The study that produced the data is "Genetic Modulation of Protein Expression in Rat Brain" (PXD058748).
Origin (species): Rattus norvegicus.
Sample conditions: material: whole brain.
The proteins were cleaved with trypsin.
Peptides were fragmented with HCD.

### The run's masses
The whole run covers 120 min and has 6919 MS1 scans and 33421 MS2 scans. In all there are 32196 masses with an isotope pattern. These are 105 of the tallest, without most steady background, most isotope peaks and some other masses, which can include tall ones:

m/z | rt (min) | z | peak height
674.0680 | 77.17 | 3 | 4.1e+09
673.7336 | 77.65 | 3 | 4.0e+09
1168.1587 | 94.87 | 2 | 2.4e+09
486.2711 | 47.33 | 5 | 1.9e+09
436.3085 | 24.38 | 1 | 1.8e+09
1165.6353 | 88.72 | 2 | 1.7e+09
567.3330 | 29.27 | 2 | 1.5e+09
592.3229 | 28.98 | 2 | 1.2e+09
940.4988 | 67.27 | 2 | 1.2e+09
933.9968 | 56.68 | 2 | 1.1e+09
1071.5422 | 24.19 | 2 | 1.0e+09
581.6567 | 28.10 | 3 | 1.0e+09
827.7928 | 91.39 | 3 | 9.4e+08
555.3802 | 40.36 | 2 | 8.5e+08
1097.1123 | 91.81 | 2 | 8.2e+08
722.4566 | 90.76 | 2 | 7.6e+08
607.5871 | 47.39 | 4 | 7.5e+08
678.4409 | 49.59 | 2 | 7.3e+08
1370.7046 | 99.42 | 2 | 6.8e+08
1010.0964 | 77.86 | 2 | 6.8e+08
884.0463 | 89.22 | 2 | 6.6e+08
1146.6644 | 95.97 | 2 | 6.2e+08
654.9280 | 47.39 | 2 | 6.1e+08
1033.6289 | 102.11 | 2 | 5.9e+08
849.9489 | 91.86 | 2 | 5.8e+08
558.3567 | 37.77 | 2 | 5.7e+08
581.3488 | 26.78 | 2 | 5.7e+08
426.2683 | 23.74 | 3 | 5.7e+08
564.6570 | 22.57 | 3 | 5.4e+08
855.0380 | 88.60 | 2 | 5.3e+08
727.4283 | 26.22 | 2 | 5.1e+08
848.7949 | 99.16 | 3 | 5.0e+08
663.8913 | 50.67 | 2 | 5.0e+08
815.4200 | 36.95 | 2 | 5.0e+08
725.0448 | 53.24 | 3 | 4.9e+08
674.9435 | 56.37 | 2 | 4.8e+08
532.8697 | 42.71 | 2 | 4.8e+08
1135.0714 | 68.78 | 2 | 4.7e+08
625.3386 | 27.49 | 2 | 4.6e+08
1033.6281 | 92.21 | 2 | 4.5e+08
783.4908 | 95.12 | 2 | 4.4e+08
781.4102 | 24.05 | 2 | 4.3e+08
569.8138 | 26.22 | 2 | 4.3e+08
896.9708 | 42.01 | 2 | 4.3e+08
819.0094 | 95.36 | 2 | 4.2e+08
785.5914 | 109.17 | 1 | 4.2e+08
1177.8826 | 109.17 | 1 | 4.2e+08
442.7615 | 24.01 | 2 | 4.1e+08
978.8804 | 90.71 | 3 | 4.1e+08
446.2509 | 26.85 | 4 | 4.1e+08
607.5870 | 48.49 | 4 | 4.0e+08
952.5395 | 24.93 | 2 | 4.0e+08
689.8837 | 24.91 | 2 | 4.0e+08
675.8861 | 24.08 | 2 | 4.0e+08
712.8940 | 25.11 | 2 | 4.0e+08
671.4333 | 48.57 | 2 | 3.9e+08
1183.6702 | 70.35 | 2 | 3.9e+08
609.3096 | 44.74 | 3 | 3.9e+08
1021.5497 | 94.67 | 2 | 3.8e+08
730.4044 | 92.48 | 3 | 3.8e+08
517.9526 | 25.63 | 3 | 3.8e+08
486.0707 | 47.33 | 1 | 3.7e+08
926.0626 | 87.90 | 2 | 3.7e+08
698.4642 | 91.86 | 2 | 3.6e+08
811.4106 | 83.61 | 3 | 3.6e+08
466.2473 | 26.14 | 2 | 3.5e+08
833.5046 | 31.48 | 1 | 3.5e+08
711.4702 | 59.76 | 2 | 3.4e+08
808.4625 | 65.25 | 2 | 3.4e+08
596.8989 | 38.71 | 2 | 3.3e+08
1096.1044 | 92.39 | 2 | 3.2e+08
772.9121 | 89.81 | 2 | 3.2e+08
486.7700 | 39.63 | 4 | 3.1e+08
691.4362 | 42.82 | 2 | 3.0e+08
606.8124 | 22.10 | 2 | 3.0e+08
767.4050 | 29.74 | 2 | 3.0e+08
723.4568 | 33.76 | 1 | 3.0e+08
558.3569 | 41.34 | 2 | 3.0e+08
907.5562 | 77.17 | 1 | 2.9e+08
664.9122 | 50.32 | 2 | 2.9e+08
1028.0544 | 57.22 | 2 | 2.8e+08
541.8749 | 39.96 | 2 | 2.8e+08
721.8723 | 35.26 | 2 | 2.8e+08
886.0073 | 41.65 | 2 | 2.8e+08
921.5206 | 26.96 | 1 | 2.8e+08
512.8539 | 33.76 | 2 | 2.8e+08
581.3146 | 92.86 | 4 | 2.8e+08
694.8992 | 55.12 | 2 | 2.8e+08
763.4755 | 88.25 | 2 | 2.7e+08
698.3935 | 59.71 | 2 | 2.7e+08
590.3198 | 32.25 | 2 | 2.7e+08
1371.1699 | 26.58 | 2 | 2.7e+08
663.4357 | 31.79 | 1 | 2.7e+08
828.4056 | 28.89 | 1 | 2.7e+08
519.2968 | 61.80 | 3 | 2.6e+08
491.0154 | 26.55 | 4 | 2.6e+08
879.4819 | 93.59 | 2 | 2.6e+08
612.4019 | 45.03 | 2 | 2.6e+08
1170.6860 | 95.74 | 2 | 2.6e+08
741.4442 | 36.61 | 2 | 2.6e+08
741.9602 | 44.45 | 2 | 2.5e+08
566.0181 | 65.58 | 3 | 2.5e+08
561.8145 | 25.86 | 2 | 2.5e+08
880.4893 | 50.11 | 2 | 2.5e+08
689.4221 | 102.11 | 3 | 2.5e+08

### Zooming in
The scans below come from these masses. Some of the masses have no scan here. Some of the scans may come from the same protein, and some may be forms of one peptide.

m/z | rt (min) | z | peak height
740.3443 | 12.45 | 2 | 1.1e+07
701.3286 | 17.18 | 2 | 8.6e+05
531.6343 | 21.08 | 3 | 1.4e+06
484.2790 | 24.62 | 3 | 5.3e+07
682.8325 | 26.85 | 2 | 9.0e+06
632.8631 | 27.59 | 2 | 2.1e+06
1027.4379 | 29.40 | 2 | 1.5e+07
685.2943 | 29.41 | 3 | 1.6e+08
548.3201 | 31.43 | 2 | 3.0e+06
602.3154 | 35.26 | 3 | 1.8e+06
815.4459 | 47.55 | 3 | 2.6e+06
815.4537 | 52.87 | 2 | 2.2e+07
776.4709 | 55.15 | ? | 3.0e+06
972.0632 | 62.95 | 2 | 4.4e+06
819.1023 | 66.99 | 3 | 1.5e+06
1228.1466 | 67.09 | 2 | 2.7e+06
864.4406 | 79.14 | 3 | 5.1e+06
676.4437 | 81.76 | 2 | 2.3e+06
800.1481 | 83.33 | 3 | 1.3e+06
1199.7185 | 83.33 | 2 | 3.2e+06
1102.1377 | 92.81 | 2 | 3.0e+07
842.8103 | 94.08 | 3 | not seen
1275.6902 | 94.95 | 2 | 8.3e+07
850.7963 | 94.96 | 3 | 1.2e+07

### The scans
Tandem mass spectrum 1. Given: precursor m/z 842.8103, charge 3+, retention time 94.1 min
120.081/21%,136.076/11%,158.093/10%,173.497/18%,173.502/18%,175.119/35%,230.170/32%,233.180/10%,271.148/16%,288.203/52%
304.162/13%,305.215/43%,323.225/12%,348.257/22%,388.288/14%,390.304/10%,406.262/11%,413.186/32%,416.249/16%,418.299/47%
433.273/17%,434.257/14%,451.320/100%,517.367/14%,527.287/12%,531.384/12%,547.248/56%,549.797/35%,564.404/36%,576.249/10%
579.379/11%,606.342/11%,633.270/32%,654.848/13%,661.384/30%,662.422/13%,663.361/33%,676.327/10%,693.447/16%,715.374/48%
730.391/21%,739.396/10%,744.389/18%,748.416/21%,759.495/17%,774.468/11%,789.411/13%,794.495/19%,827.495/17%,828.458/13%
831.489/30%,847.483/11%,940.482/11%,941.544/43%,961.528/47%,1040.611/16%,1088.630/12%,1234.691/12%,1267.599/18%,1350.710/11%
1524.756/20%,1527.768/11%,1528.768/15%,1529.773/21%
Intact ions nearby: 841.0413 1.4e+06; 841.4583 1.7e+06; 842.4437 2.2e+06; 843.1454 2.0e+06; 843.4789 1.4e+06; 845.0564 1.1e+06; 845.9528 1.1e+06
Peak labels: 451.320 -> y1 +K[TMTpro], 564.404 -> y2 +L, 693.447 -> y3 +E, 794.495 -> y4 +T, 1088.630 -> y6 +FF, 433.273 -> b1 +[TMTpro]-Q, 661.384 -> b3 +ID, 748.416 -> b4 +S, 847.483 -> b5 +V, 961.528 -> b6 +N, 549.797 -> b7²⁺ +H, 606.342 -> b8²⁺ +L, 663.361 -> b9²⁺ +N, 654.848 -> b9-NH3²⁺, 120.081 -> immonium F, 305.215 -> whole tag
Proposed peptide: [TMTpro]-QIDSVNHLNLFFTELK[TMTpro] (confidence 0.99)
From: Elongator complex protein 1 (Elp1, Q8VHU4)

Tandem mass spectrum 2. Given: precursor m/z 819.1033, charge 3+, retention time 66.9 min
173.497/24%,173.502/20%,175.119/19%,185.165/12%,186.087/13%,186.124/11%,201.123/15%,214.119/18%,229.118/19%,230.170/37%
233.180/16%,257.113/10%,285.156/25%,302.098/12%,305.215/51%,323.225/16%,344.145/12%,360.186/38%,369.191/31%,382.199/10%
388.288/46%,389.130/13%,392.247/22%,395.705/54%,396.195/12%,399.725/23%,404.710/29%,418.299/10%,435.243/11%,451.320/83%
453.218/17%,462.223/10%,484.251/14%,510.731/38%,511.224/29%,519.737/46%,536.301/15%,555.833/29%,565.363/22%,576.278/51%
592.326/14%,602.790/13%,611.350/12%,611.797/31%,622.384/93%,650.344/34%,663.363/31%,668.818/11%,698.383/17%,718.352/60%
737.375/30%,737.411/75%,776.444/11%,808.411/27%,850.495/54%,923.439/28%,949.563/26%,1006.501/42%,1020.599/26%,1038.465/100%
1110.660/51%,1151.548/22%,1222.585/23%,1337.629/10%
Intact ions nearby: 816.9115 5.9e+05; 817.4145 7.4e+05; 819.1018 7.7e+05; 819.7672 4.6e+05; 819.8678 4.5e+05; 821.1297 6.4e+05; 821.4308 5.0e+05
Peak labels: 451.320 -> y1 +K[TMTpro], 565.363 -> y2 +N, 622.384 -> y3 +G, 737.411 -> y4 +D, 850.495 -> y5 +I, 949.563 -> y6 +V, 1020.599 -> y7 +A, 392.247 -> b1 +[TMTpro]-S, 536.301 -> b3 +SG, 650.344 -> b4 +N, 737.375 -> b5 +S, 808.411 -> b6 +A, 923.439 -> b7 +D, 1038.465 -> b8 +D, 1151.548 -> b9 +L, 1222.585 -> b10 +A, 285.156 -> internal ANV, 302.098 -> internal ADD, 344.145 -> internal DDL, 389.130 -> internal SADD, 305.215 -> whole tag
Proposed peptide: [TMTpro]-SSGNSADDLANVAVIDGNK[TMTpro] (confidence 0.99)
From: Elongator complex protein 1 (Elp1, Q8VHU4)

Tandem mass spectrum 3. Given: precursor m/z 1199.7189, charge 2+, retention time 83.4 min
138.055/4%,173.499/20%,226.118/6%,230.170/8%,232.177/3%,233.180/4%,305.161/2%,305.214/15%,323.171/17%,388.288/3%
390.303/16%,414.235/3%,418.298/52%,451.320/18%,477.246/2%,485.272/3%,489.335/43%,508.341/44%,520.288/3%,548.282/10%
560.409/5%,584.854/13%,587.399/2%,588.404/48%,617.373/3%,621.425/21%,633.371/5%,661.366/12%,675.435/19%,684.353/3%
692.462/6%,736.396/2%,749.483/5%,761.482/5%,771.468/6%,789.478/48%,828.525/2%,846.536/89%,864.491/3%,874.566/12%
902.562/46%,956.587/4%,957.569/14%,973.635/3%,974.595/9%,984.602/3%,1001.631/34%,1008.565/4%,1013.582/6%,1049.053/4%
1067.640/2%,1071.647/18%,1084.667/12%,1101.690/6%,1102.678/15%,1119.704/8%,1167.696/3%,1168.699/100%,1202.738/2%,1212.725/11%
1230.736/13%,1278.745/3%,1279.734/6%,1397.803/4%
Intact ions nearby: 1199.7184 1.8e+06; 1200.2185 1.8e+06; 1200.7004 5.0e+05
Peak labels: 451.320 -> y1 +K[TMTpro], 508.341 -> y2 +G, 621.425 -> y3 +I, 692.462 -> y4 +A, 749.483 -> y5 +G, 846.536 -> y6 +P, 974.595 -> y7 +Q, 1071.647 -> y8 +P, 1168.699 -> y9 +P, 584.854 -> y9²⁺, 1397.803 -> y11 +TQ, 418.298 -> b1 +[TMTpro]-I, 489.335 -> b2 +A, 588.404 -> b3 +V, 675.435 -> b4 +S, 789.478 -> b5 +N, 902.562 -> b6 +I, 1001.631 -> b7 +V, 1102.678 -> b8 +T, 1230.736 -> b9 +Q, 957.569 -> y7-NH3, 1279.734 -> y10-NH3, 771.468 -> b5-H2O, 984.602 -> b7-NH3, 1084.667 -> b8-H2O, 1212.725 -> b9-H2O, 390.303 -> a1, 560.409 -> a3, 761.482 -> a5, 874.566 -> a6, 973.635 -> a7, 1202.738 -> a9, 226.118 -> internal QP, 323.171 -> internal QPP, 414.235 -> internal VSNI, 477.246 -> internal PPQPG, 548.282 -> internal PPQPGA, 305.214 -> whole tag
Proposed peptide: [TMTpro]-IAVSNIVTQPPQPGAIGK[TMTpro] (confidence 0.99)
From: Trafficking protein particle complex subunit 8 (Trappc8, F1M9W9)

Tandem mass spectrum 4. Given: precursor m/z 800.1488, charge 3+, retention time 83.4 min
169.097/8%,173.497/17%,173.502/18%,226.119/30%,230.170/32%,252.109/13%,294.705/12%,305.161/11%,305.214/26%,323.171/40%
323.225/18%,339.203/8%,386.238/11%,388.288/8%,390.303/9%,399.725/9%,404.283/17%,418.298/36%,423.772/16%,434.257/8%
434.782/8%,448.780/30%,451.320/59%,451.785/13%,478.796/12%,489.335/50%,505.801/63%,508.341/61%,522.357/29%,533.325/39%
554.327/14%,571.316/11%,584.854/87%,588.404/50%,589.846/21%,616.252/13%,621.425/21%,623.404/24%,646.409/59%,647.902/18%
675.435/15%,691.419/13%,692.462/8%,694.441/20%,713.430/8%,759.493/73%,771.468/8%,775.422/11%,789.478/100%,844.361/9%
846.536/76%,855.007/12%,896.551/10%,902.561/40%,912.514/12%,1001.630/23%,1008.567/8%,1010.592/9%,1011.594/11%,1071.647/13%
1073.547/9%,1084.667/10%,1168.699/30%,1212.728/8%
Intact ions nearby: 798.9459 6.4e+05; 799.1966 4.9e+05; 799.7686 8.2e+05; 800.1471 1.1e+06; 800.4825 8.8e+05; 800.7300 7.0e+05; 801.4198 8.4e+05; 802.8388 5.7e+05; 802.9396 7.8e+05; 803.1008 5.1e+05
Same neutral mass as scan 3, at another charge and at about the same time. The peaks in common include scan 3's y1, y2, y3, y4, y6, y8, y9 and y9²⁺.
Peak labels: 451.320 -> y1 +K[TMTpro], 508.341 -> y2 +G, 621.425 -> y3 +I, 692.462 -> y4 +A, 846.536 -> y6 +PG, 423.772 -> y6²⁺, 1071.647 -> y8 +PQ, 1168.699 -> y9 +P, 584.854 -> y9²⁺, 418.298 -> b1 +[TMTpro]-I, 489.335 -> b2 +A, 588.404 -> b3 +V, 675.435 -> b4 +S, 789.478 -> b5 +N, 902.561 -> b6 +I, 1001.630 -> b7 +V, 771.468 -> b5-H2O, 1084.667 -> b8-H2O, 1212.728 -> b9-H2O, 390.303 -> a1, 226.119 -> internal QP, 323.171 -> internal QPP, 339.203 -> internal PGAI, 305.214 -> whole tag
Proposed peptide: [TMTpro]-IAVSNIVTQPPQPGAIGK[TMTpro] (confidence 0.99)
From: Trafficking protein particle complex subunit 8 (Trappc8, F1M9W9)

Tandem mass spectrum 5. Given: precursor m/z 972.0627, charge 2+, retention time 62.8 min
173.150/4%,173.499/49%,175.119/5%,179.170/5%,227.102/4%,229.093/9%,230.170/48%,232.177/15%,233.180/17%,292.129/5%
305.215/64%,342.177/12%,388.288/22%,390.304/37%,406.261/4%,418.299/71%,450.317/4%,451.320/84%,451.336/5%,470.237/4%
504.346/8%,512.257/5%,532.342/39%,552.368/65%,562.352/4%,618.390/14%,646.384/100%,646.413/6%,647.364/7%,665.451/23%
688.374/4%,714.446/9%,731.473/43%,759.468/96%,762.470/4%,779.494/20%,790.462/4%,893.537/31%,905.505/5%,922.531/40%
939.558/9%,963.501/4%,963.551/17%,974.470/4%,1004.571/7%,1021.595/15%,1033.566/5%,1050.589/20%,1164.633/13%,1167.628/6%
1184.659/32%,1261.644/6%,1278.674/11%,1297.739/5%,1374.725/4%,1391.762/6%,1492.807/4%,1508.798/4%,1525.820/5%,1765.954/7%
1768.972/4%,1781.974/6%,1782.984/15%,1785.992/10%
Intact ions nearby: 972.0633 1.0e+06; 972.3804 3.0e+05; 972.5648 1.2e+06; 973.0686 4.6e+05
Peak labels: 451.320 -> y1 +K[TMTpro], 552.368 -> y2 +T, 665.451 -> y3 +L, 779.494 -> y4 +N, 893.537 -> y5 +N, 1021.595 -> y6 +Q, 1184.659 -> y7 +Y, 1297.739 -> y8 +I, 1525.820 -> y10 +NN, 418.299 -> b1 +[TMTpro]-L, 532.342 -> b2 +N, 646.384 -> b3 +N, 759.468 -> b4 +I, 922.531 -> b5 +Y, 1050.589 -> b6 +Q, 1164.633 -> b7 +N, 1278.674 -> b8 +N, 1391.762 -> b9 +L, 1492.807 -> b10 +T, 762.470 -> y4-NH3, 1004.571 -> y6-NH3, 1167.628 -> y7-NH3, 1508.798 -> y10-NH3, 905.505 -> b5-NH3, 1033.566 -> b6-NH3, 1261.644 -> b8-NH3, 1374.725 -> b9-NH3, 390.304 -> a1, 504.346 -> a2, 618.390 -> a3, 731.473 -> a4, 963.551 -> precursor-NH3²⁺, 229.093 -> internal NN, 292.129 -> internal YQ, 342.177 -> internal NNI, 470.237 -> internal QNNL, 305.215 -> whole tag
Proposed peptide: [TMTpro]-LNNIYQNNLTK[TMTpro] (confidence 0.99)
From: Glutathione reductase (Gsr, P70619)

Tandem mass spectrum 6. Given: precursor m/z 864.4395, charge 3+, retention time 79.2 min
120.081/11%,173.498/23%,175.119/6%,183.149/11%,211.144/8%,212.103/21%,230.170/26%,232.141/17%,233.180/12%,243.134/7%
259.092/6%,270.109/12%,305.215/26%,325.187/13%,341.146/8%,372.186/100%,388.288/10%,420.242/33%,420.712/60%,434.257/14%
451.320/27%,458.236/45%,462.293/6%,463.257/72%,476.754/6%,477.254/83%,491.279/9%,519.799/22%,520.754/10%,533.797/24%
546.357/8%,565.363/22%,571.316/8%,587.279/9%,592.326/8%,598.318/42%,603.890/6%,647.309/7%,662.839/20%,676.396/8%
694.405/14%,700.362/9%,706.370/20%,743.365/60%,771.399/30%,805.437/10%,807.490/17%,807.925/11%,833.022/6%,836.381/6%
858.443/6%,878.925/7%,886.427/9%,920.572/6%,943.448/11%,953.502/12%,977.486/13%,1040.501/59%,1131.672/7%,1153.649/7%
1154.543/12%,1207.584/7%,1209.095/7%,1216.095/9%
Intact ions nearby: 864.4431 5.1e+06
Peak labels: 175.119 -> y1 +R, 232.141 -> y2 +G, 458.236 -> y4 +PE, 587.279 -> y5 +E, 700.362 -> y6 +L, 771.399 -> y7 +A, 886.427 -> y8 +D, 943.448 -> y9 +G, 1040.501 -> y10 +P, 520.754 -> y10²⁺, 1154.543 -> y11 +N, 434.257 -> b1 +[TMTpro]-E, 571.316 -> b2 +H, 743.365 -> b4 +GD, 372.186 -> b4²⁺, 420.712 -> b5²⁺ +P, 953.502 -> b6 +L, 477.254 -> b6²⁺, 533.797 -> b7²⁺ +I, 598.318 -> b8²⁺ +E, 662.839 -> b9²⁺ +E, 1209.095 -> b20²⁺, 183.149 -> internal PL-CO, 211.144 -> internal PL, 212.103 -> internal NP, 243.134 -> internal IE, 259.092 -> internal EE, 270.109 -> internal GDP, 325.187 -> internal LNP, 341.146 -> internal PGDA, 305.215 -> whole tag
Proposed peptide: [TMTpro]-EHGDPLIEELNPGDALEPEGR (confidence 0.90)
From: Cartilage acidic protein 1 (Crtac1, A0A096MJG4)

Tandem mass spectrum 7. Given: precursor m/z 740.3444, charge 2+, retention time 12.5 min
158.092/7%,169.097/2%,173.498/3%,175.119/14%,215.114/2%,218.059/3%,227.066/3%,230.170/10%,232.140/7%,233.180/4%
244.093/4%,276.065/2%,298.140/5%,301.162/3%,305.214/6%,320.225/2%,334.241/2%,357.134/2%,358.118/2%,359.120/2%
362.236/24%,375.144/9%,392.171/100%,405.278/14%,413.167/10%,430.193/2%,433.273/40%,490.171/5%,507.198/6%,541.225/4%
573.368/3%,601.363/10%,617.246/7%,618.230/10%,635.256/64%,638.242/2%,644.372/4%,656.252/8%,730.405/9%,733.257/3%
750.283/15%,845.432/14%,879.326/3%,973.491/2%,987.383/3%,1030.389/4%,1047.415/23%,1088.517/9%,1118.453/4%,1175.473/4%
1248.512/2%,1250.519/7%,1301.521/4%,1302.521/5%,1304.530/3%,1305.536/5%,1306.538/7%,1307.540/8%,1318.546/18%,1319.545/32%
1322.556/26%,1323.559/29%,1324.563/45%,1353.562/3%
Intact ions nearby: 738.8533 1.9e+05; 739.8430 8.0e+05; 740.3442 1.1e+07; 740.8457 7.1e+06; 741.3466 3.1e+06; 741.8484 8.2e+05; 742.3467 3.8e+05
Peak labels: 175.119 -> y1 +R, 232.140 -> y2 +G, 392.171 -> y3 +C[Carbamidomethyl], 507.198 -> y4 +D, 635.256 -> y5 +Q, 750.283 -> y6 +D, 879.326 -> y7 +E, 1047.415 -> y9 +PA, 1118.453 -> y10 +A, 362.236 -> b1 +[TMTpro]-G, 433.273 -> b2 +A, 601.363 -> b4 +PA, 730.405 -> b5 +E, 845.432 -> b6 +D, 973.491 -> b7 +Q, 1088.517 -> b8 +D, 158.092 -> y1-NH3, 215.114 -> y2-NH3, 375.144 -> y3-NH3, 490.171 -> y4-NH3, 617.246 -> y5-H2O, 618.230 -> y5-NH3, 733.257 -> y6-NH3, 1030.389 -> y9-NH3, 334.241 -> a1, 405.278 -> a2, 573.368 -> a4, 169.097 -> internal AP, 218.059 -> internal C[Carbamidomethyl]G, 244.093 -> internal DQ, 276.065 -> internal DC[Carbamidomethyl], 298.140 -> internal PAE, 359.120 -> internal DQD, 413.167 -> internal PAED, 541.225 -> internal PAEDQ, 656.252 -> internal PAEDQD, 305.214 -> whole tag
Proposed peptide: [TMTpro]-GAPAEDQDC[Carbamidomethyl]GR (confidence 0.99)
From: Sortilin (Sort1, O54861)

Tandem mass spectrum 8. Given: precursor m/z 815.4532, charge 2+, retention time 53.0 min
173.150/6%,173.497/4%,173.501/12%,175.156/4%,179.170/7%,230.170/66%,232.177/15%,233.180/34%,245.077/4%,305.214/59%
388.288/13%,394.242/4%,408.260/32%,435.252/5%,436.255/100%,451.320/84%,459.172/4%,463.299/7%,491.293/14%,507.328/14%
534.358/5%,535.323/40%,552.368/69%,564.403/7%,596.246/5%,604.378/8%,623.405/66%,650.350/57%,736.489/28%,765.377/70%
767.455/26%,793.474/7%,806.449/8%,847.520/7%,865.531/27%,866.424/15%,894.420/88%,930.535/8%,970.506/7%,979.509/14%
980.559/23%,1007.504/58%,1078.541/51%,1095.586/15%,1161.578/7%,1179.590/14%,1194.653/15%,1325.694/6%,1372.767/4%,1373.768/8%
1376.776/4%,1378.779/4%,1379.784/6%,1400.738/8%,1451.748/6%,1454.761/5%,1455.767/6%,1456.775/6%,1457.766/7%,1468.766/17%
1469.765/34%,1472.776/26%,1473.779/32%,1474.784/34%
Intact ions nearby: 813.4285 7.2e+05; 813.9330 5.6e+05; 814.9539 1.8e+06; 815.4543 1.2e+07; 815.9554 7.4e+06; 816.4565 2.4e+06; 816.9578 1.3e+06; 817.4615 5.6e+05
Peak labels: 451.320 -> y1 +K[TMTpro], 552.368 -> y2 +T, 623.405 -> y3 +A, 736.489 -> y4 +L, 865.531 -> y5 +E, 980.559 -> y6 +D, 1095.586 -> y7 +D, 1194.653 -> y8 +V, 436.255 -> b1 +[TMTpro]-M, 535.323 -> b2 +V, 650.350 -> b3 +D, 765.377 -> b4 +D, 894.420 -> b5 +E, 1007.504 -> b6 +L, 1078.541 -> b7 +A, 1179.590 -> b8 +T, 534.358 -> y2-H2O, 847.520 -> y5-H2O, 1161.578 -> b8-H2O, 408.260 -> a1, 507.328 -> a2, 866.424 -> a5, 979.509 -> a6, 806.449 -> precursor-H2O²⁺, 245.077 -> internal DE, 459.172 -> internal VDDE, 305.214 -> whole tag
Proposed peptide: [TMTpro]-MVDDELATK[TMTpro] (confidence 0.99)
From: Dihydrolipoamide acetyltransferase component of pyruvate dehydrogenase complex (Pdhx, A0ABK0LDD1)

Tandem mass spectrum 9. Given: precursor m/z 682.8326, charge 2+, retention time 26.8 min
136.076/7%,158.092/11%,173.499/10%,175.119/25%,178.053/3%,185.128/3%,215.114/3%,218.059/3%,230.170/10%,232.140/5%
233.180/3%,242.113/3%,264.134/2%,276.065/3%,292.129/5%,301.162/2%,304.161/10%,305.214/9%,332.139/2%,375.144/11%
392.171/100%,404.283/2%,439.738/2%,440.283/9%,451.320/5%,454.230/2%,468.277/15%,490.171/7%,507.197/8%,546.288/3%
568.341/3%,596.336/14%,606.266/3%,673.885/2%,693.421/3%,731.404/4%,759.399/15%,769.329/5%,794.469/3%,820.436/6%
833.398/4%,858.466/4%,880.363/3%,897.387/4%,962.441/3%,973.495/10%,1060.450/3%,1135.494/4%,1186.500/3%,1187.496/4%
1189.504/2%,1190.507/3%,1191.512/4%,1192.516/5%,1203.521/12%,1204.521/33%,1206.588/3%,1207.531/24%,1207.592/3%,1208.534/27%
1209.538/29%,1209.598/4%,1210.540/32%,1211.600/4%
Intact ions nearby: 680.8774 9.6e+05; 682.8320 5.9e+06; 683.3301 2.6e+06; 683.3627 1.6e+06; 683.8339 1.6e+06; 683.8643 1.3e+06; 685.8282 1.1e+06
Peak labels: 175.119 -> y1 +R, 232.140 -> y2 +G, 392.171 -> y3 +C[Carbamidomethyl], 507.197 -> y4 +D, 606.266 -> y5 +V, 769.329 -> y6 +Y, 897.387 -> y7 +Q, 468.277 -> b1 +[TMTpro]-Y, 596.336 -> b2 +Q, 759.399 -> b3 +Y, 858.466 -> b4 +V, 973.495 -> b5 +D, 158.092 -> y1-NH3, 215.114 -> y2-NH3, 375.144 -> y3-NH3, 490.171 -> y4-NH3, 880.363 -> y7-NH3, 440.283 -> a1, 568.341 -> a2, 731.404 -> a3, 218.059 -> internal C[Carbamidomethyl]G, 264.134 -> internal QY-CO, 276.065 -> internal DC[Carbamidomethyl], 292.129 -> internal QY, 136.076 -> immonium Y, 305.214 -> whole tag
Proposed peptide: [TMTpro]-YQYVDC[Carbamidomethyl]GR (confidence 0.99)
From: Transmembrane protein 106B (Tmem106b, Q6AYA5)

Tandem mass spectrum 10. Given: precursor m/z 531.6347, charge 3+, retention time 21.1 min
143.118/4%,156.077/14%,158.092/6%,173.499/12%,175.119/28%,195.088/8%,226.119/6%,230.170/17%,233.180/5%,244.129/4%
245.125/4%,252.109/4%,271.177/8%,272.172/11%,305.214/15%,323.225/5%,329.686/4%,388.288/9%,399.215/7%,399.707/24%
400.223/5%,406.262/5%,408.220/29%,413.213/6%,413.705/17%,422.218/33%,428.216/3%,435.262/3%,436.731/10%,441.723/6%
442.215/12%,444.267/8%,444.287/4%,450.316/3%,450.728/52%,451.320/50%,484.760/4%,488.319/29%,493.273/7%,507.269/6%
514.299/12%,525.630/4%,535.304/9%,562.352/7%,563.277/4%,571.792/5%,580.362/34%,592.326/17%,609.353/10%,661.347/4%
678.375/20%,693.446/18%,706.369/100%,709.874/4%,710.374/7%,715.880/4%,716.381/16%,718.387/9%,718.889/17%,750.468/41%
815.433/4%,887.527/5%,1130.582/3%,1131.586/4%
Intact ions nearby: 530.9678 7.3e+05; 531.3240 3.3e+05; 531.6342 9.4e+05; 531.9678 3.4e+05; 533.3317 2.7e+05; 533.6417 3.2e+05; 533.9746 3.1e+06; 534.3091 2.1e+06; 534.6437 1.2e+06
Peak labels: 451.320 -> y1 +K[TMTpro], 580.362 -> y2 +E, 693.446 -> y3 +L, 750.468 -> y4 +G, 887.527 -> y5 +H, 444.267 -> y5²⁺, 406.262 -> b1 +[TMTpro]-T, 535.304 -> b2 +E, 592.326 -> b3 +G, 706.369 -> b4 +N, 422.218 -> b5²⁺ +H, 450.728 -> b6²⁺ +G, 507.269 -> b7²⁺ +L, 571.792 -> b8²⁺ +E, 562.352 -> y2-H2O, 435.262 -> y5-H2O²⁺, 413.213 -> b5-H2O²⁺, 413.705 -> b5-NH3²⁺, 441.723 -> b6-H2O²⁺, 442.215 -> b6-NH3²⁺, 563.277 -> b8-NH3²⁺, 678.375 -> a4, 525.630 -> precursor-H2O³⁺, 195.088 -> internal HG, 252.109 -> internal NH, 305.214 -> whole tag
Proposed peptide: [TMTpro]-TEGNHGLEK[TMTpro] (confidence 0.99)
From: HECT-type E3 ubiquitin transferase (Hecw1, A6K9C4)

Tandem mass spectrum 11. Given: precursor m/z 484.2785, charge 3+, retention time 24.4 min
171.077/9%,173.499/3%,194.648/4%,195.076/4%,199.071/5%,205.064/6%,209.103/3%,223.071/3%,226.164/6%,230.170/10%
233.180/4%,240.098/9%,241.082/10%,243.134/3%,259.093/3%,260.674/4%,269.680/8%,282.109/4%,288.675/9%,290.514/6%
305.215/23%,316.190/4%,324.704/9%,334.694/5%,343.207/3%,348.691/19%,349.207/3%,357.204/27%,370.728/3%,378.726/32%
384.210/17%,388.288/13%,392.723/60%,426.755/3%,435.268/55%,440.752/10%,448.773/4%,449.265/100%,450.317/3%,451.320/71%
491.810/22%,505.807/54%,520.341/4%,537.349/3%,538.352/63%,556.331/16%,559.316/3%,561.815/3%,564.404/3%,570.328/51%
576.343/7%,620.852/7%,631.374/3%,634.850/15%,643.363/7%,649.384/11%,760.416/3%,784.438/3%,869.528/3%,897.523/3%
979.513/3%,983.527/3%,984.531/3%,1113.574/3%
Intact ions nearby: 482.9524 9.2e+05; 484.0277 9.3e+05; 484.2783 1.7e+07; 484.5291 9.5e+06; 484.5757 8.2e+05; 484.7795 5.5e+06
Peak labels: 451.320 -> y1 +K[TMTpro], 226.164 -> y1²⁺, 538.352 -> y2 +S, 269.680 -> y2²⁺, 576.343 -> b2 +[TMTpro]-RD, 288.675 -> b2²⁺, 357.204 -> b3²⁺ +H, 784.438 -> b4 +A, 392.723 -> b4²⁺, 520.341 -> y2-H2O, 260.674 -> y2-H2O²⁺, 649.384 -> y3-H2O, 559.316 -> b2-NH3, 348.691 -> b3-NH3²⁺, 384.210 -> b4-NH3²⁺, 305.215 -> whole tag
Proposed peptide: [TMTpro]-RDHAESK[TMTpro] (confidence 0.90)
From: Interphotoreceptor matrix proteoglycan 1 (Impg1, Q9ET62)

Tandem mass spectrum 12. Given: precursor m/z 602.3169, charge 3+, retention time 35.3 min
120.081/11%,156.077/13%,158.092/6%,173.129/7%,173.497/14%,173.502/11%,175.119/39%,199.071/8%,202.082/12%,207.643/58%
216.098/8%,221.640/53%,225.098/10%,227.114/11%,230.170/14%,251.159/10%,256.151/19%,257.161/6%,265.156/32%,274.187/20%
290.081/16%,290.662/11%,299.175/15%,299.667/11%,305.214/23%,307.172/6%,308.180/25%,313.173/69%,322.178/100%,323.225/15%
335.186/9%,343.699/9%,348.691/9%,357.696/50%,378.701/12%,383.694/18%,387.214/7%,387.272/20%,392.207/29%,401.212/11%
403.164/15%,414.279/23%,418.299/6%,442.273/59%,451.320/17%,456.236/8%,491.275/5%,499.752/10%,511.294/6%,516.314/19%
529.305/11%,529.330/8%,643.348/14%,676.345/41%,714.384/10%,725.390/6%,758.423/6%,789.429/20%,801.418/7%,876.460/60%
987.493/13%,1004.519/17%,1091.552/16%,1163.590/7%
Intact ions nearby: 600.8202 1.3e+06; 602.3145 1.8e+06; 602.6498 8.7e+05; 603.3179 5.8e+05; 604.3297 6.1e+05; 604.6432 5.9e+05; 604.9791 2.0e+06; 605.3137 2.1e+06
Peak labels: 175.119 -> y1 +R, 274.187 -> y2 +V, 387.272 -> y3 +I, 516.314 -> y4 +E, 676.345 -> y5 +C[Carbamidomethyl], 789.429 -> y6 +L, 876.460 -> y7 +S, 1004.519 -> y8 +Q, 1091.552 -> y9 +S, 442.273 -> b1 +[TMTpro]-H, 221.640 -> b1²⁺, 529.305 -> b2 +S, 265.156 -> b2²⁺, 643.348 -> b3 +N, 322.178 -> b3²⁺, 714.384 -> b4 +A, 357.696 -> b4²⁺, 801.418 -> b5 +S, 401.212 -> b5²⁺, 158.092 -> y1-NH3, 257.161 -> y2-NH3, 987.493 -> y8-NH3, 511.294 -> b2-H2O, 256.151 -> b2-H2O²⁺, 313.173 -> b3-H2O²⁺, 348.691 -> b4-H2O²⁺, 392.207 -> b5-H2O²⁺, 456.236 -> b6-H2O²⁺, 499.752 -> b7-H2O²⁺, 414.279 -> a1, 202.082 -> internal SN, 216.098 -> internal SQ, 290.081 -> internal C[Carbamidomethyl]E, 403.164 -> internal LC[Carbamidomethyl]E, 305.214 -> whole tag
Proposed peptide: [TMTpro]-HSNASQSLC[Carbamidomethyl]EIVR (confidence 0.99)
From: Protein phosphatase 6, regulatory subunit 3 (Ppp6r3, A0ABK0LZ23)

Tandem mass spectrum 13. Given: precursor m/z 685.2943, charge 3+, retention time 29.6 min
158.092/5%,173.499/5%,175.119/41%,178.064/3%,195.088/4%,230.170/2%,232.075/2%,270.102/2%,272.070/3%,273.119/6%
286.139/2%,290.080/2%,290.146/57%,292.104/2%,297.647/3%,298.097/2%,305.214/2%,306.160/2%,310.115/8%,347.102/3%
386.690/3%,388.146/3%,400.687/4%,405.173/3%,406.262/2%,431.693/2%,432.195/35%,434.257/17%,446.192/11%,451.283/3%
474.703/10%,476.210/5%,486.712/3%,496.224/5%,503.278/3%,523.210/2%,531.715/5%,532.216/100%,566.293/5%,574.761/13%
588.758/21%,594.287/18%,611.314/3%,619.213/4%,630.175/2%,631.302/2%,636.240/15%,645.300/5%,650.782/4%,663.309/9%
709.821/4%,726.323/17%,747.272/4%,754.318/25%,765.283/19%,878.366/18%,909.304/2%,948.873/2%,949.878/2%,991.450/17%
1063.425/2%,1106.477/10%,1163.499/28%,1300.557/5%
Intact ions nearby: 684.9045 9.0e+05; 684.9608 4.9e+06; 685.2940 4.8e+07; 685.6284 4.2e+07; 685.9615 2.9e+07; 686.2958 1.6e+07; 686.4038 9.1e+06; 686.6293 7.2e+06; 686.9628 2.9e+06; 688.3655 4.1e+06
Peak labels: 175.119 -> y1 +R, 290.146 -> y2 +D, 405.173 -> y3 +D, 476.210 -> y4 +A, 636.240 -> y5 +C[Carbamidomethyl], 765.283 -> y6 +E, 878.366 -> y7 +L, 991.450 -> y8 +L, 496.224 -> y8²⁺, 1106.477 -> y9 +D, 1163.499 -> y10 +G, 1300.557 -> y11 +H, 650.782 -> y11²⁺, 434.257 -> b1 +[TMTpro]-E, 594.287 -> b2 +C[Carbamidomethyl], 754.318 -> b3 +C[Carbamidomethyl], 446.192 -> b4²⁺ +H, 474.703 -> b5²⁺ +G, 1063.425 -> b6 +D, 532.216 -> b6²⁺, 588.758 -> b7²⁺ +L, 645.300 -> b8²⁺ +L, 709.821 -> b9²⁺ +E, 158.092 -> y1-NH3, 273.119 -> y2-NH3, 388.146 -> y3-NH3, 619.213 -> y5-NH3, 747.272 -> y6-H2O, 523.210 -> b6-H2O²⁺, 406.262 -> a1, 566.293 -> a2, 726.323 -> a3, 195.088 -> internal HG, 232.075 -> internal C[Carbamidomethyl]A, 270.102 -> internal C[Carbamidomethyl]H-CO, 272.070 -> internal EC[Carbamidomethyl]-H2O, 286.139 -> internal GDL, 290.080 -> internal EC[Carbamidomethyl], 298.097 -> internal C[Carbamidomethyl]H, 310.115 -> internal HGD, 347.102 -> internal C[Carbamidomethyl]AD, 305.214 -> whole tag
Proposed peptide: [TMTpro]-EC[Carbamidomethyl]C[Carbamidomethyl]HGDLLEC[Carbamidomethyl]ADDR (confidence 0.99)
From: Albumin (Alb, P02770)

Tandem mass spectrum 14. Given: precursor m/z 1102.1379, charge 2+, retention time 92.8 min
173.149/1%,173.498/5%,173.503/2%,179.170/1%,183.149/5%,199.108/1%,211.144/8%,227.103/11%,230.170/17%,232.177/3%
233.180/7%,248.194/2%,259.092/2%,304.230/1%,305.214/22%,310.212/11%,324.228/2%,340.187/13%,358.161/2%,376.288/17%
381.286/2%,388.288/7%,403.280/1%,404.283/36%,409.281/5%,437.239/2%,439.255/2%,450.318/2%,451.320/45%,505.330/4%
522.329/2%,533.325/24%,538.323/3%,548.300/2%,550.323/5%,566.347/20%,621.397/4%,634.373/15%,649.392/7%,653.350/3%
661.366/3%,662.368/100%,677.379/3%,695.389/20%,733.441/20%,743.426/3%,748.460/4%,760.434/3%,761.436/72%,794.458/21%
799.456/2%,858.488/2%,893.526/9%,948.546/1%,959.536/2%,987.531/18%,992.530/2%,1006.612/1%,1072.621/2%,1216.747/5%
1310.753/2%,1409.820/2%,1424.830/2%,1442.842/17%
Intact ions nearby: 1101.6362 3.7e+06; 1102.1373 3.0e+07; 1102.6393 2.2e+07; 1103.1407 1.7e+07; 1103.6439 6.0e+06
Peak labels: 451.320 -> y1 +K[TMTpro], 566.347 -> y2 +D, 695.389 -> y3 +E, 794.458 -> y4 +V, 893.526 -> y5 +V, 1006.612 -> y6 +L, 1216.747 -> y8 +LP, 1442.842 -> y10 +PE, 404.283 -> b1 +[TMTpro]-V, 533.325 -> b2 +E, 662.368 -> b3 +E, 761.436 -> b4 +V, 858.488 -> b5 +P, 987.531 -> b6 +E, 1310.753 -> b9 +LPL, 1409.820 -> b10 +V, 677.379 -> y3-H2O, 1424.830 -> y10-H2O, 743.426 -> b4-H2O, 376.288 -> a1, 505.330 -> a2, 634.373 -> a3, 733.441 -> a4, 959.536 -> a6, 183.149 -> internal LP-CO, 199.108 -> internal PE-CO, 211.144 -> internal LP, 227.103 -> internal PE, 259.092 -> internal EE, 310.212 -> internal PLV, 324.228 -> internal LPL, 340.187 -> internal PEL, 358.161 -> internal EEV, 409.281 -> internal PLVV, 437.239 -> internal PELP, 439.255 -> internal VPEL, 538.323 -> internal PLVVE, 550.323 -> internal PELPL, 649.392 -> internal PELPLV, 653.350 -> internal PLVVED, 305.214 -> whole tag
Proposed peptide: [TMTpro]-VEEVPELPLVVEDK[TMTpro] (confidence 0.99)
From: Large ribosomal subunit protein uL4 (Rpl4, P50878)

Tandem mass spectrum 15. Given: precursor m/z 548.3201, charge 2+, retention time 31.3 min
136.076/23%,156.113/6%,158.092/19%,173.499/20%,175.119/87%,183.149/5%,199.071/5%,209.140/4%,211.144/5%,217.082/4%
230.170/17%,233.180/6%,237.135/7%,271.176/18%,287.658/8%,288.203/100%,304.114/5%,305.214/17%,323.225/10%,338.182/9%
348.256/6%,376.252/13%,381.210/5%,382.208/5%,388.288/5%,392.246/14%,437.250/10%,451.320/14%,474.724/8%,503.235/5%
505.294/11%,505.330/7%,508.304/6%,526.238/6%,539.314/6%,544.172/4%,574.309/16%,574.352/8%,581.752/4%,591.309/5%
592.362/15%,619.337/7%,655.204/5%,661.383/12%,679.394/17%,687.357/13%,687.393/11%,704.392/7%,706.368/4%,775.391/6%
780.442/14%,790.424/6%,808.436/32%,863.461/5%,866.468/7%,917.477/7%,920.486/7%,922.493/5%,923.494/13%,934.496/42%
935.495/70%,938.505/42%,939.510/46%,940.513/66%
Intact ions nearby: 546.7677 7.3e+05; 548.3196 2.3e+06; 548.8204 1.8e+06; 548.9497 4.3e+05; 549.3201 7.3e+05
Peak labels: 175.119 -> y1 +R, 288.203 -> y2 +L, 591.309 -> y5 +SSE, 704.392 -> y6 +L, 392.246 -> b1 +[TMTpro]-S, 505.330 -> b2 +L, 592.362 -> b3 +S, 679.394 -> b4 +S, 808.436 -> b5 +E, 158.092 -> y1-NH3, 271.176 -> y2-NH3, 574.352 -> b3-H2O, 661.383 -> b4-H2O, 790.424 -> b5-H2O, 780.442 -> a5, 539.314 -> precursor-H2O²⁺, 304.114 -> internal SSE, 305.214 -> whole tag
Proposed peptide: [TMTpro]-SLSSELR (confidence 0.98)
From: Trafficking protein particle complex subunit 8 (Trappc8, F1M9W9)

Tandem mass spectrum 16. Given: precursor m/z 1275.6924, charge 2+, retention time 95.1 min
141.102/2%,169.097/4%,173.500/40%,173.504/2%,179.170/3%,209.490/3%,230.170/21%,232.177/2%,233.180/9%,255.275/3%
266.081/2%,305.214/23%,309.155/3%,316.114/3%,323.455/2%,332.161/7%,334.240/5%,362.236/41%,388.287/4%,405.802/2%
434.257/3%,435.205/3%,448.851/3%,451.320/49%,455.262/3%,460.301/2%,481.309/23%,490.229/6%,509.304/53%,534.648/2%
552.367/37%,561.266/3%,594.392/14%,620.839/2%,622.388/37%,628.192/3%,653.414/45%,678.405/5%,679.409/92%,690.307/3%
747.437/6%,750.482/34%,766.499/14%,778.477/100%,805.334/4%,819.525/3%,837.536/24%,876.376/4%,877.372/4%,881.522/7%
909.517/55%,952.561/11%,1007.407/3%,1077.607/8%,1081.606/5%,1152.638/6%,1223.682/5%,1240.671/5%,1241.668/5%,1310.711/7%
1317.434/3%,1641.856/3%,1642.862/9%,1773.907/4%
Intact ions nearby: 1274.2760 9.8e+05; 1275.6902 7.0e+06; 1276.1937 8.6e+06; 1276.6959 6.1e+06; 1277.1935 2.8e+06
Peak labels: 451.320 -> y1 +K[TMTpro], 552.367 -> y2 +T, 653.414 -> y3 +T, 766.499 -> y4 +L, 837.536 -> y5 +A, 952.561 -> y6 +D, 1081.606 -> y7 +E, 1152.638 -> y8 +A, 1223.682 -> y9 +A, 1310.711 -> y10 +S, 1641.856 -> y13 +PAY, 362.236 -> b1 +[TMTpro]-G, 509.304 -> b2 +F, 622.388 -> b3 +L, 679.409 -> b4 +G, 778.477 -> b5 +V, 909.517 -> b6 +M, 1077.607 -> b8 +PA, 1240.671 -> b9 +Y, 819.525 -> y5-H2O, 334.240 -> a1, 481.309 -> a2, 594.392 -> a3, 750.482 -> a5, 881.522 -> a6, 141.102 -> internal PA-CO, 169.097 -> internal PA, 316.114 -> internal AED, 332.161 -> internal PAY, 490.229 -> internal PAYSA, 561.266 -> internal PAYSAA, 305.214 -> whole tag, 1241.668 -> b9+i
Proposed peptide: [TMTpro]-GFLGVMPAYSAAEDALTTK[TMTpro] (confidence 0.99)
From: Ketimine reductase mu-crystallin (Crym, Q9QYU4)

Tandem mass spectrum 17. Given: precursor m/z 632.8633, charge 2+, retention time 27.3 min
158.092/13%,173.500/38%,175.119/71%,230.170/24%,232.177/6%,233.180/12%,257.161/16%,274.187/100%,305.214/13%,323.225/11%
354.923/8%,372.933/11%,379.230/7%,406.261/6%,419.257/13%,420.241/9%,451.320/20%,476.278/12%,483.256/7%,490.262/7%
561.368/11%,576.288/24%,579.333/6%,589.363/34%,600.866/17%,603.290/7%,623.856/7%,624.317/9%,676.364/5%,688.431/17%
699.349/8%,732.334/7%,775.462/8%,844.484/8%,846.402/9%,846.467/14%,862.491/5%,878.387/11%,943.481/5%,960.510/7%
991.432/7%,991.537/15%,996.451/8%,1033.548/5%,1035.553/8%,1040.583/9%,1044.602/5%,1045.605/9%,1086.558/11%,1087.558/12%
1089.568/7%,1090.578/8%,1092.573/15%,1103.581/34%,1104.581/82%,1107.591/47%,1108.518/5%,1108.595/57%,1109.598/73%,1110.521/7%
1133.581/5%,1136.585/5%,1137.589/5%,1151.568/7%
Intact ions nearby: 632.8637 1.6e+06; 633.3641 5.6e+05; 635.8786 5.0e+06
Peak labels: 175.119 -> y1 +R, 274.187 -> y2 +V, 490.262 -> y4 +SE, 676.364 -> y6 +VS, 846.467 -> y8 +GL, 419.257 -> b1 +[TMTpro]-N, 476.278 -> b2 +G, 589.363 -> b3 +L, 688.431 -> b4 +V, 775.462 -> b5 +S, 862.491 -> b6 +S, 991.537 -> b7 +E, 158.092 -> y1-NH3, 257.161 -> y2-NH3, 844.484 -> b6-H2O, 561.368 -> a3, 623.856 -> precursor-H2O²⁺, 305.214 -> whole tag
Proposed peptide: [TMTpro]-NGLVSSEVR (confidence 0.99)
From: Transmembrane protein 106B (Tmem106b, Q6AYA5)

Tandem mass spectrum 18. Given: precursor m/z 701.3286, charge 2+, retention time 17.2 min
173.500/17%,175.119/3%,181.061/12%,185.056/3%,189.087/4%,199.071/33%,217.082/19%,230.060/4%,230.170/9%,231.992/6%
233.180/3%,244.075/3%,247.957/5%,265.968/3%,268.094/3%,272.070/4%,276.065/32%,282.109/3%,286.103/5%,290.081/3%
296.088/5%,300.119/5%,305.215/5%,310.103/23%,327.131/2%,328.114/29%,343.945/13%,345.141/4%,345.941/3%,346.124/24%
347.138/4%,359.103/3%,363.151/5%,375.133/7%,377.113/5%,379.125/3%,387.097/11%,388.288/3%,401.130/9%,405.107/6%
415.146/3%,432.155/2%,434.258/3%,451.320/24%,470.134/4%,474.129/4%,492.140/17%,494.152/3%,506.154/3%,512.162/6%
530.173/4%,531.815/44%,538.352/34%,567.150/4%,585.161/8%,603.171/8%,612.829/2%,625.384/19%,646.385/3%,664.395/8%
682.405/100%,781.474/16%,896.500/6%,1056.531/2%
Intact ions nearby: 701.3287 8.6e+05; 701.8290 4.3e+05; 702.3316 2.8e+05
Peak labels: 451.320 -> y1 +K[TMTpro], 538.352 -> y2 +S, 625.384 -> y3 +S, 682.405 -> y4 +G, 781.474 -> y5 +V, 896.500 -> y6 +D, 1056.531 -> y7 +C[Carbamidomethyl], 217.082 -> b2 +[Acetyl]-SS, 346.124 -> b3 +E, 506.154 -> b4 +C[Carbamidomethyl], 664.395 -> y4-H2O, 199.071 -> b2-H2O, 328.114 -> b3-H2O, 603.171 -> b5-H2O, 189.087 -> a2, 272.070 -> internal EC[Carbamidomethyl]-H2O, 276.065 -> internal C[Carbamidomethyl]D, 290.081 -> internal EC[Carbamidomethyl], 359.103 -> internal SEC[Carbamidomethyl]-H2O, 375.133 -> internal C[Carbamidomethyl]DV, 377.113 -> internal SEC[Carbamidomethyl], 387.097 -> internal EC[Carbamidomethyl]D-H2O, 405.107 -> internal EC[Carbamidomethyl]D, 432.155 -> internal C[Carbamidomethyl]DVG, 492.140 -> internal SEC[Carbamidomethyl]D, 305.215 -> whole tag
Proposed peptide: [Acetyl]-SSEC[Carbamidomethyl]DVGSSK[TMTpro] (confidence 0.99)
From: RCG57450 (rCG_57450, A6JH59)

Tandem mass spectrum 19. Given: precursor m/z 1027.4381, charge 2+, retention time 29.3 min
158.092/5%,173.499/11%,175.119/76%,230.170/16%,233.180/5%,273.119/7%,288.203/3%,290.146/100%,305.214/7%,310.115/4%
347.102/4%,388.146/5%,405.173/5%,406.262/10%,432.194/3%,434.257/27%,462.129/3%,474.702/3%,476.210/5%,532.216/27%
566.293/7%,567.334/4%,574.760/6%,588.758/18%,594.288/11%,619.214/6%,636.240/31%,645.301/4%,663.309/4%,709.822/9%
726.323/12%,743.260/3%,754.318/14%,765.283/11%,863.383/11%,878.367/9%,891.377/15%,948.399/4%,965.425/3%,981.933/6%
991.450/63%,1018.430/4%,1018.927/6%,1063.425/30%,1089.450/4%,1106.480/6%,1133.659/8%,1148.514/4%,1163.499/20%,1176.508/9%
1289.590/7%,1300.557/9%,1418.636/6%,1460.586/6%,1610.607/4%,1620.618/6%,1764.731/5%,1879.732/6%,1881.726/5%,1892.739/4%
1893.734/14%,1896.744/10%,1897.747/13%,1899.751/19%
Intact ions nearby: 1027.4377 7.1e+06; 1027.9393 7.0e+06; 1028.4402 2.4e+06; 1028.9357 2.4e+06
The same neutral mass as scan 13, at another charge and at about the same time. The peaks in common include scan 13's y4, y5, y6, y7, y8, y9, y10 and y11.
Peak labels: 175.119 -> y1 +R, 290.146 -> y2 +D, 405.173 -> y3 +D, 476.210 -> y4 +A, 636.240 -> y5 +C[Carbamidomethyl], 765.283 -> y6 +E, 878.367 -> y7 +L, 991.450 -> y8 +L, 1106.480 -> y9 +D, 1163.499 -> y10 +G, 1300.557 -> y11 +H, 1460.586 -> y12 +C[Carbamidomethyl], 1620.618 -> y13 +C[Carbamidomethyl], 434.257 -> b1 +[TMTpro]-E, 594.288 -> b2 +C[Carbamidomethyl], 754.318 -> b3 +C[Carbamidomethyl], 891.377 -> b4 +H, 948.399 -> b5 +G, 1063.425 -> b6 +D, 1176.508 -> b7 +L, 588.758 -> b7²⁺, 1289.590 -> b8 +L, 645.301 -> b8²⁺, 1418.636 -> b9 +E, 709.822 -> b9²⁺, 1764.731 -> b12 +C[Carbamidomethyl]AD, 158.092 -> y1-NH3, 273.119 -> y2-NH3, 388.146 -> y3-NH3, 619.214 -> y5-NH3, 1089.450 -> y9-NH3, 406.262 -> a1, 566.293 -> a2, 726.323 -> a3, 863.383 -> a4, 1148.514 -> a7, 1018.430 -> precursor-H2O²⁺, 1018.927 -> precursor-NH3²⁺, 310.115 -> internal HGD, 347.102 -> internal C[Carbamidomethyl]AD, 462.129 -> internal C[Carbamidomethyl]ADD, 305.214 -> whole tag
Proposed peptide: [TMTpro]-EC[Carbamidomethyl]C[Carbamidomethyl]HGDLLEC[Carbamidomethyl]ADDR (confidence 0.99)
From: Albumin (Alb, P02770)

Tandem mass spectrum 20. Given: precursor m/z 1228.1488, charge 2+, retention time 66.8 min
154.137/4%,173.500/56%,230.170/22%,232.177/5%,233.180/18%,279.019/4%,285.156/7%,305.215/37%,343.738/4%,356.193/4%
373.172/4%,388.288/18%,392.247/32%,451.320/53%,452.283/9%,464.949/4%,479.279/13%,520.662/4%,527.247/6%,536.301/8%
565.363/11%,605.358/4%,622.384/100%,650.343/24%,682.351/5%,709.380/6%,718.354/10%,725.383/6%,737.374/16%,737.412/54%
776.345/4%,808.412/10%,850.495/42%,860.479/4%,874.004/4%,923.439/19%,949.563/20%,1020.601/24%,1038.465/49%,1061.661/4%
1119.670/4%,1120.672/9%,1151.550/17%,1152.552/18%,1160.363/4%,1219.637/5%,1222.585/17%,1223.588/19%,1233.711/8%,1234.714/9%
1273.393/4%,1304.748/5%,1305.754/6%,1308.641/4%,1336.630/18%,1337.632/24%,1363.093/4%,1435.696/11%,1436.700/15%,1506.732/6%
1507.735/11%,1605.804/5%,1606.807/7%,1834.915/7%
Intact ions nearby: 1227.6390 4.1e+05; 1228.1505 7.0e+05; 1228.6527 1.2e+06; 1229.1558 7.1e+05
The same neutral mass as scan 2, at another charge and at about the same time. The peaks in common include scan 2's b10, y1, y2, y3, y4, y5, y6 and y7.
Peak labels: 451.320 -> y1 +K[TMTpro], 565.363 -> y2 +N, 622.384 -> y3 +G, 737.412 -> y4 +D, 850.495 -> y5 +I, 949.563 -> y6 +V, 1020.601 -> y7 +A, 1119.670 -> y8 +V, 1233.711 -> y9 +N, 1304.748 -> y10 +A, 392.247 -> b1 +[TMTpro]-S, 479.279 -> b2 +S, 536.301 -> b3 +G, 650.343 -> b4 +N, 737.374 -> b5 +S, 808.412 -> b6 +A, 923.439 -> b7 +D, 1038.465 -> b8 +D, 1151.550 -> b9 +L, 1222.585 -> b10 +A, 1336.630 -> b11 +N, 1435.696 -> b12 +V, 1506.732 -> b13 +A, 1605.804 -> b14 +V, 605.358 -> y3-NH3, 709.380 -> a5, 1308.641 -> a11, 1219.637 -> precursor-NH3²⁺, 285.156 -> internal ANV, 356.193 -> internal ANVA, 305.215 -> whole tag, 1152.552 -> b9+i, 1223.588 -> b10+i, 1234.714 -> y9+i, 1305.754 -> y10+i, 1337.632 -> b11+i, 1436.700 -> b12+i, 1606.807 -> b14+i
Proposed peptide: [TMTpro]-SSGNSADDLANVAVIDGNK[TMTpro] (confidence 0.99)
From: Elongator complex protein 1 (Elp1, Q8VHU4)

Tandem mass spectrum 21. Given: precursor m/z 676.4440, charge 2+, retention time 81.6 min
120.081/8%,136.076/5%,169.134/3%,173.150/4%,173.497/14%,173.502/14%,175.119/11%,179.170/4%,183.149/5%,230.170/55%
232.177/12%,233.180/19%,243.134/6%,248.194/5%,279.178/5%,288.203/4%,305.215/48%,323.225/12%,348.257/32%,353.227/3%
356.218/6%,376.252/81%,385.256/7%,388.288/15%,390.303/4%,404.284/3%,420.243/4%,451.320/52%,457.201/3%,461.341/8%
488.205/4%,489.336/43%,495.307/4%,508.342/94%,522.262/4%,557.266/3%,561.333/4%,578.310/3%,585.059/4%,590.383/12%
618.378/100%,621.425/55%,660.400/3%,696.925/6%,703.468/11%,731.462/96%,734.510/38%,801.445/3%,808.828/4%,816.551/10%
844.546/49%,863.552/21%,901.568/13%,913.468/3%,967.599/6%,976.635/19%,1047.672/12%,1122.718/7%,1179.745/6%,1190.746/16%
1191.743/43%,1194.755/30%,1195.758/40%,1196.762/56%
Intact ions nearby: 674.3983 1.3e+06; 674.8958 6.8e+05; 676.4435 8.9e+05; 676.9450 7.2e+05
Peak labels: 451.320 -> y1 +K[TMTpro], 621.425 -> y3 +AV, 734.510 -> y4 +L, 863.552 -> y5 +E, 976.635 -> y6 +L, 376.252 -> b1 +[TMTpro]-A, 489.336 -> b2 +L, 618.378 -> b3 +E, 731.462 -> b4 +L, 901.568 -> b6 +AV, 348.257 -> a1, 461.341 -> a2, 590.383 -> a3, 703.468 -> a4, 243.134 -> internal LE, 356.218 -> internal LEL, 305.215 -> whole tag
Proposed peptide: [TMTpro]-ALELAVK[TMTpro] (confidence 0.60)
From: Intraflagellar transport protein 80 homolog (Ift80, Q66HB3), if the peptide is right

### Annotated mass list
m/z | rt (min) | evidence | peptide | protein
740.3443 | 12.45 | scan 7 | [TMTpro]-GAPAEDQDC[Carbamidomethyl]GR | Sort1
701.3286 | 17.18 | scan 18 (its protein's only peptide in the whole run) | [Acetyl]-SSEC[Carbamidomethyl]DVGSSK[TMTpro] | RCG57450 (A6JH59) (rests on one peptide)
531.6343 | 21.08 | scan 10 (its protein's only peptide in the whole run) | [TMTpro]-TEGNHGLEK[TMTpro] | Hecw1 (rests on one peptide)
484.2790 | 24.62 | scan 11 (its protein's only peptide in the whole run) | [TMTpro]-RDHAESK[TMTpro] | Impg1 (rests on one peptide)
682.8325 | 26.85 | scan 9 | [TMTpro]-YQYVDC[Carbamidomethyl]GR | Tmem106b
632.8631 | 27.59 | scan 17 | [TMTpro]-NGLVSSEVR | Tmem106b
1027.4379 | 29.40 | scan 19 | [TMTpro]-EC[Carbamidomethyl]C[Carbamidomethyl]HGDLLEC[Carbamidomethyl]ADDR | Alb
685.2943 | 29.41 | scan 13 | [TMTpro]-EC[Carbamidomethyl]C[Carbamidomethyl]HGDLLEC[Carbamidomethyl]ADDR | Alb
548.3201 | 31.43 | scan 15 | [TMTpro]-SLSSELR | Trappc8
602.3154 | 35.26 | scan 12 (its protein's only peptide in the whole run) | [TMTpro]-HSNASQSLC[Carbamidomethyl]EIVR | Ppp6r3 (rests on one peptide)
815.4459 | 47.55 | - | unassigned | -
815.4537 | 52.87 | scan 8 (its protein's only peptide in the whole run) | [TMTpro]-MVDDELATK[TMTpro] | Pdhx (rests on one peptide)
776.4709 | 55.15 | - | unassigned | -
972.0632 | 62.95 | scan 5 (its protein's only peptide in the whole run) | [TMTpro]-LNNIYQNNLTK[TMTpro] | Gsr (rests on one peptide)
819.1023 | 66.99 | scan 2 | [TMTpro]-SSGNSADDLANVAVIDGNK[TMTpro] | Elp1
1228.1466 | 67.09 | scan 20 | [TMTpro]-SSGNSADDLANVAVIDGNK[TMTpro] | Elp1
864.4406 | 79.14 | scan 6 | [TMTpro]-EHGDPLIEELNPGDALEPEGR | Crtac1
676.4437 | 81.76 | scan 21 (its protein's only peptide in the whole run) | [TMTpro]-ALELAVK[TMTpro] (uncertain) | Ift80, if the peptide is right (rests on one peptide)
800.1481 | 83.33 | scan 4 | [TMTpro]-IAVSNIVTQPPQPGAIGK[TMTpro] | Trappc8
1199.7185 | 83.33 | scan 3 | [TMTpro]-IAVSNIVTQPPQPGAIGK[TMTpro] | Trappc8
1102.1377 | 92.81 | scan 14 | [TMTpro]-VEEVPELPLVVEDK[TMTpro] | Rpl4
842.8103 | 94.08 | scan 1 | [TMTpro]-QIDSVNHLNLFFTELK[TMTpro] | Elp1
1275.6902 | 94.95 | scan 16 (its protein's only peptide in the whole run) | [TMTpro]-GFLGVMPAYSAAEDALTTK[TMTpro] | Crym (rests on one peptide)
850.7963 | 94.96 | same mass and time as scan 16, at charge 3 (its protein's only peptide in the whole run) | [TMTpro]-GFLGVMPAYSAAEDALTTK[TMTpro] | Crym (rests on one peptide)

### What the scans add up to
- Scans 1, 2 and 20: 2 peptides of Elongator complex protein 1 (Elp1, Q8VHU4). These scans cover residues 380-398 and 772-787 of its 1331 residues.
- Scans 3, 4 and 15: 2 peptides of Trafficking protein particle complex subunit 8 (Trappc8, F1M9W9). These scans cover residues 70-87 and 1207-1213 of its 1440 residues.
- Scans 9 and 17: 2 peptides of Transmembrane protein 106B (Tmem106b, Q6AYA5). These scans cover residues 29-37 and 249-256 of its 275 residues.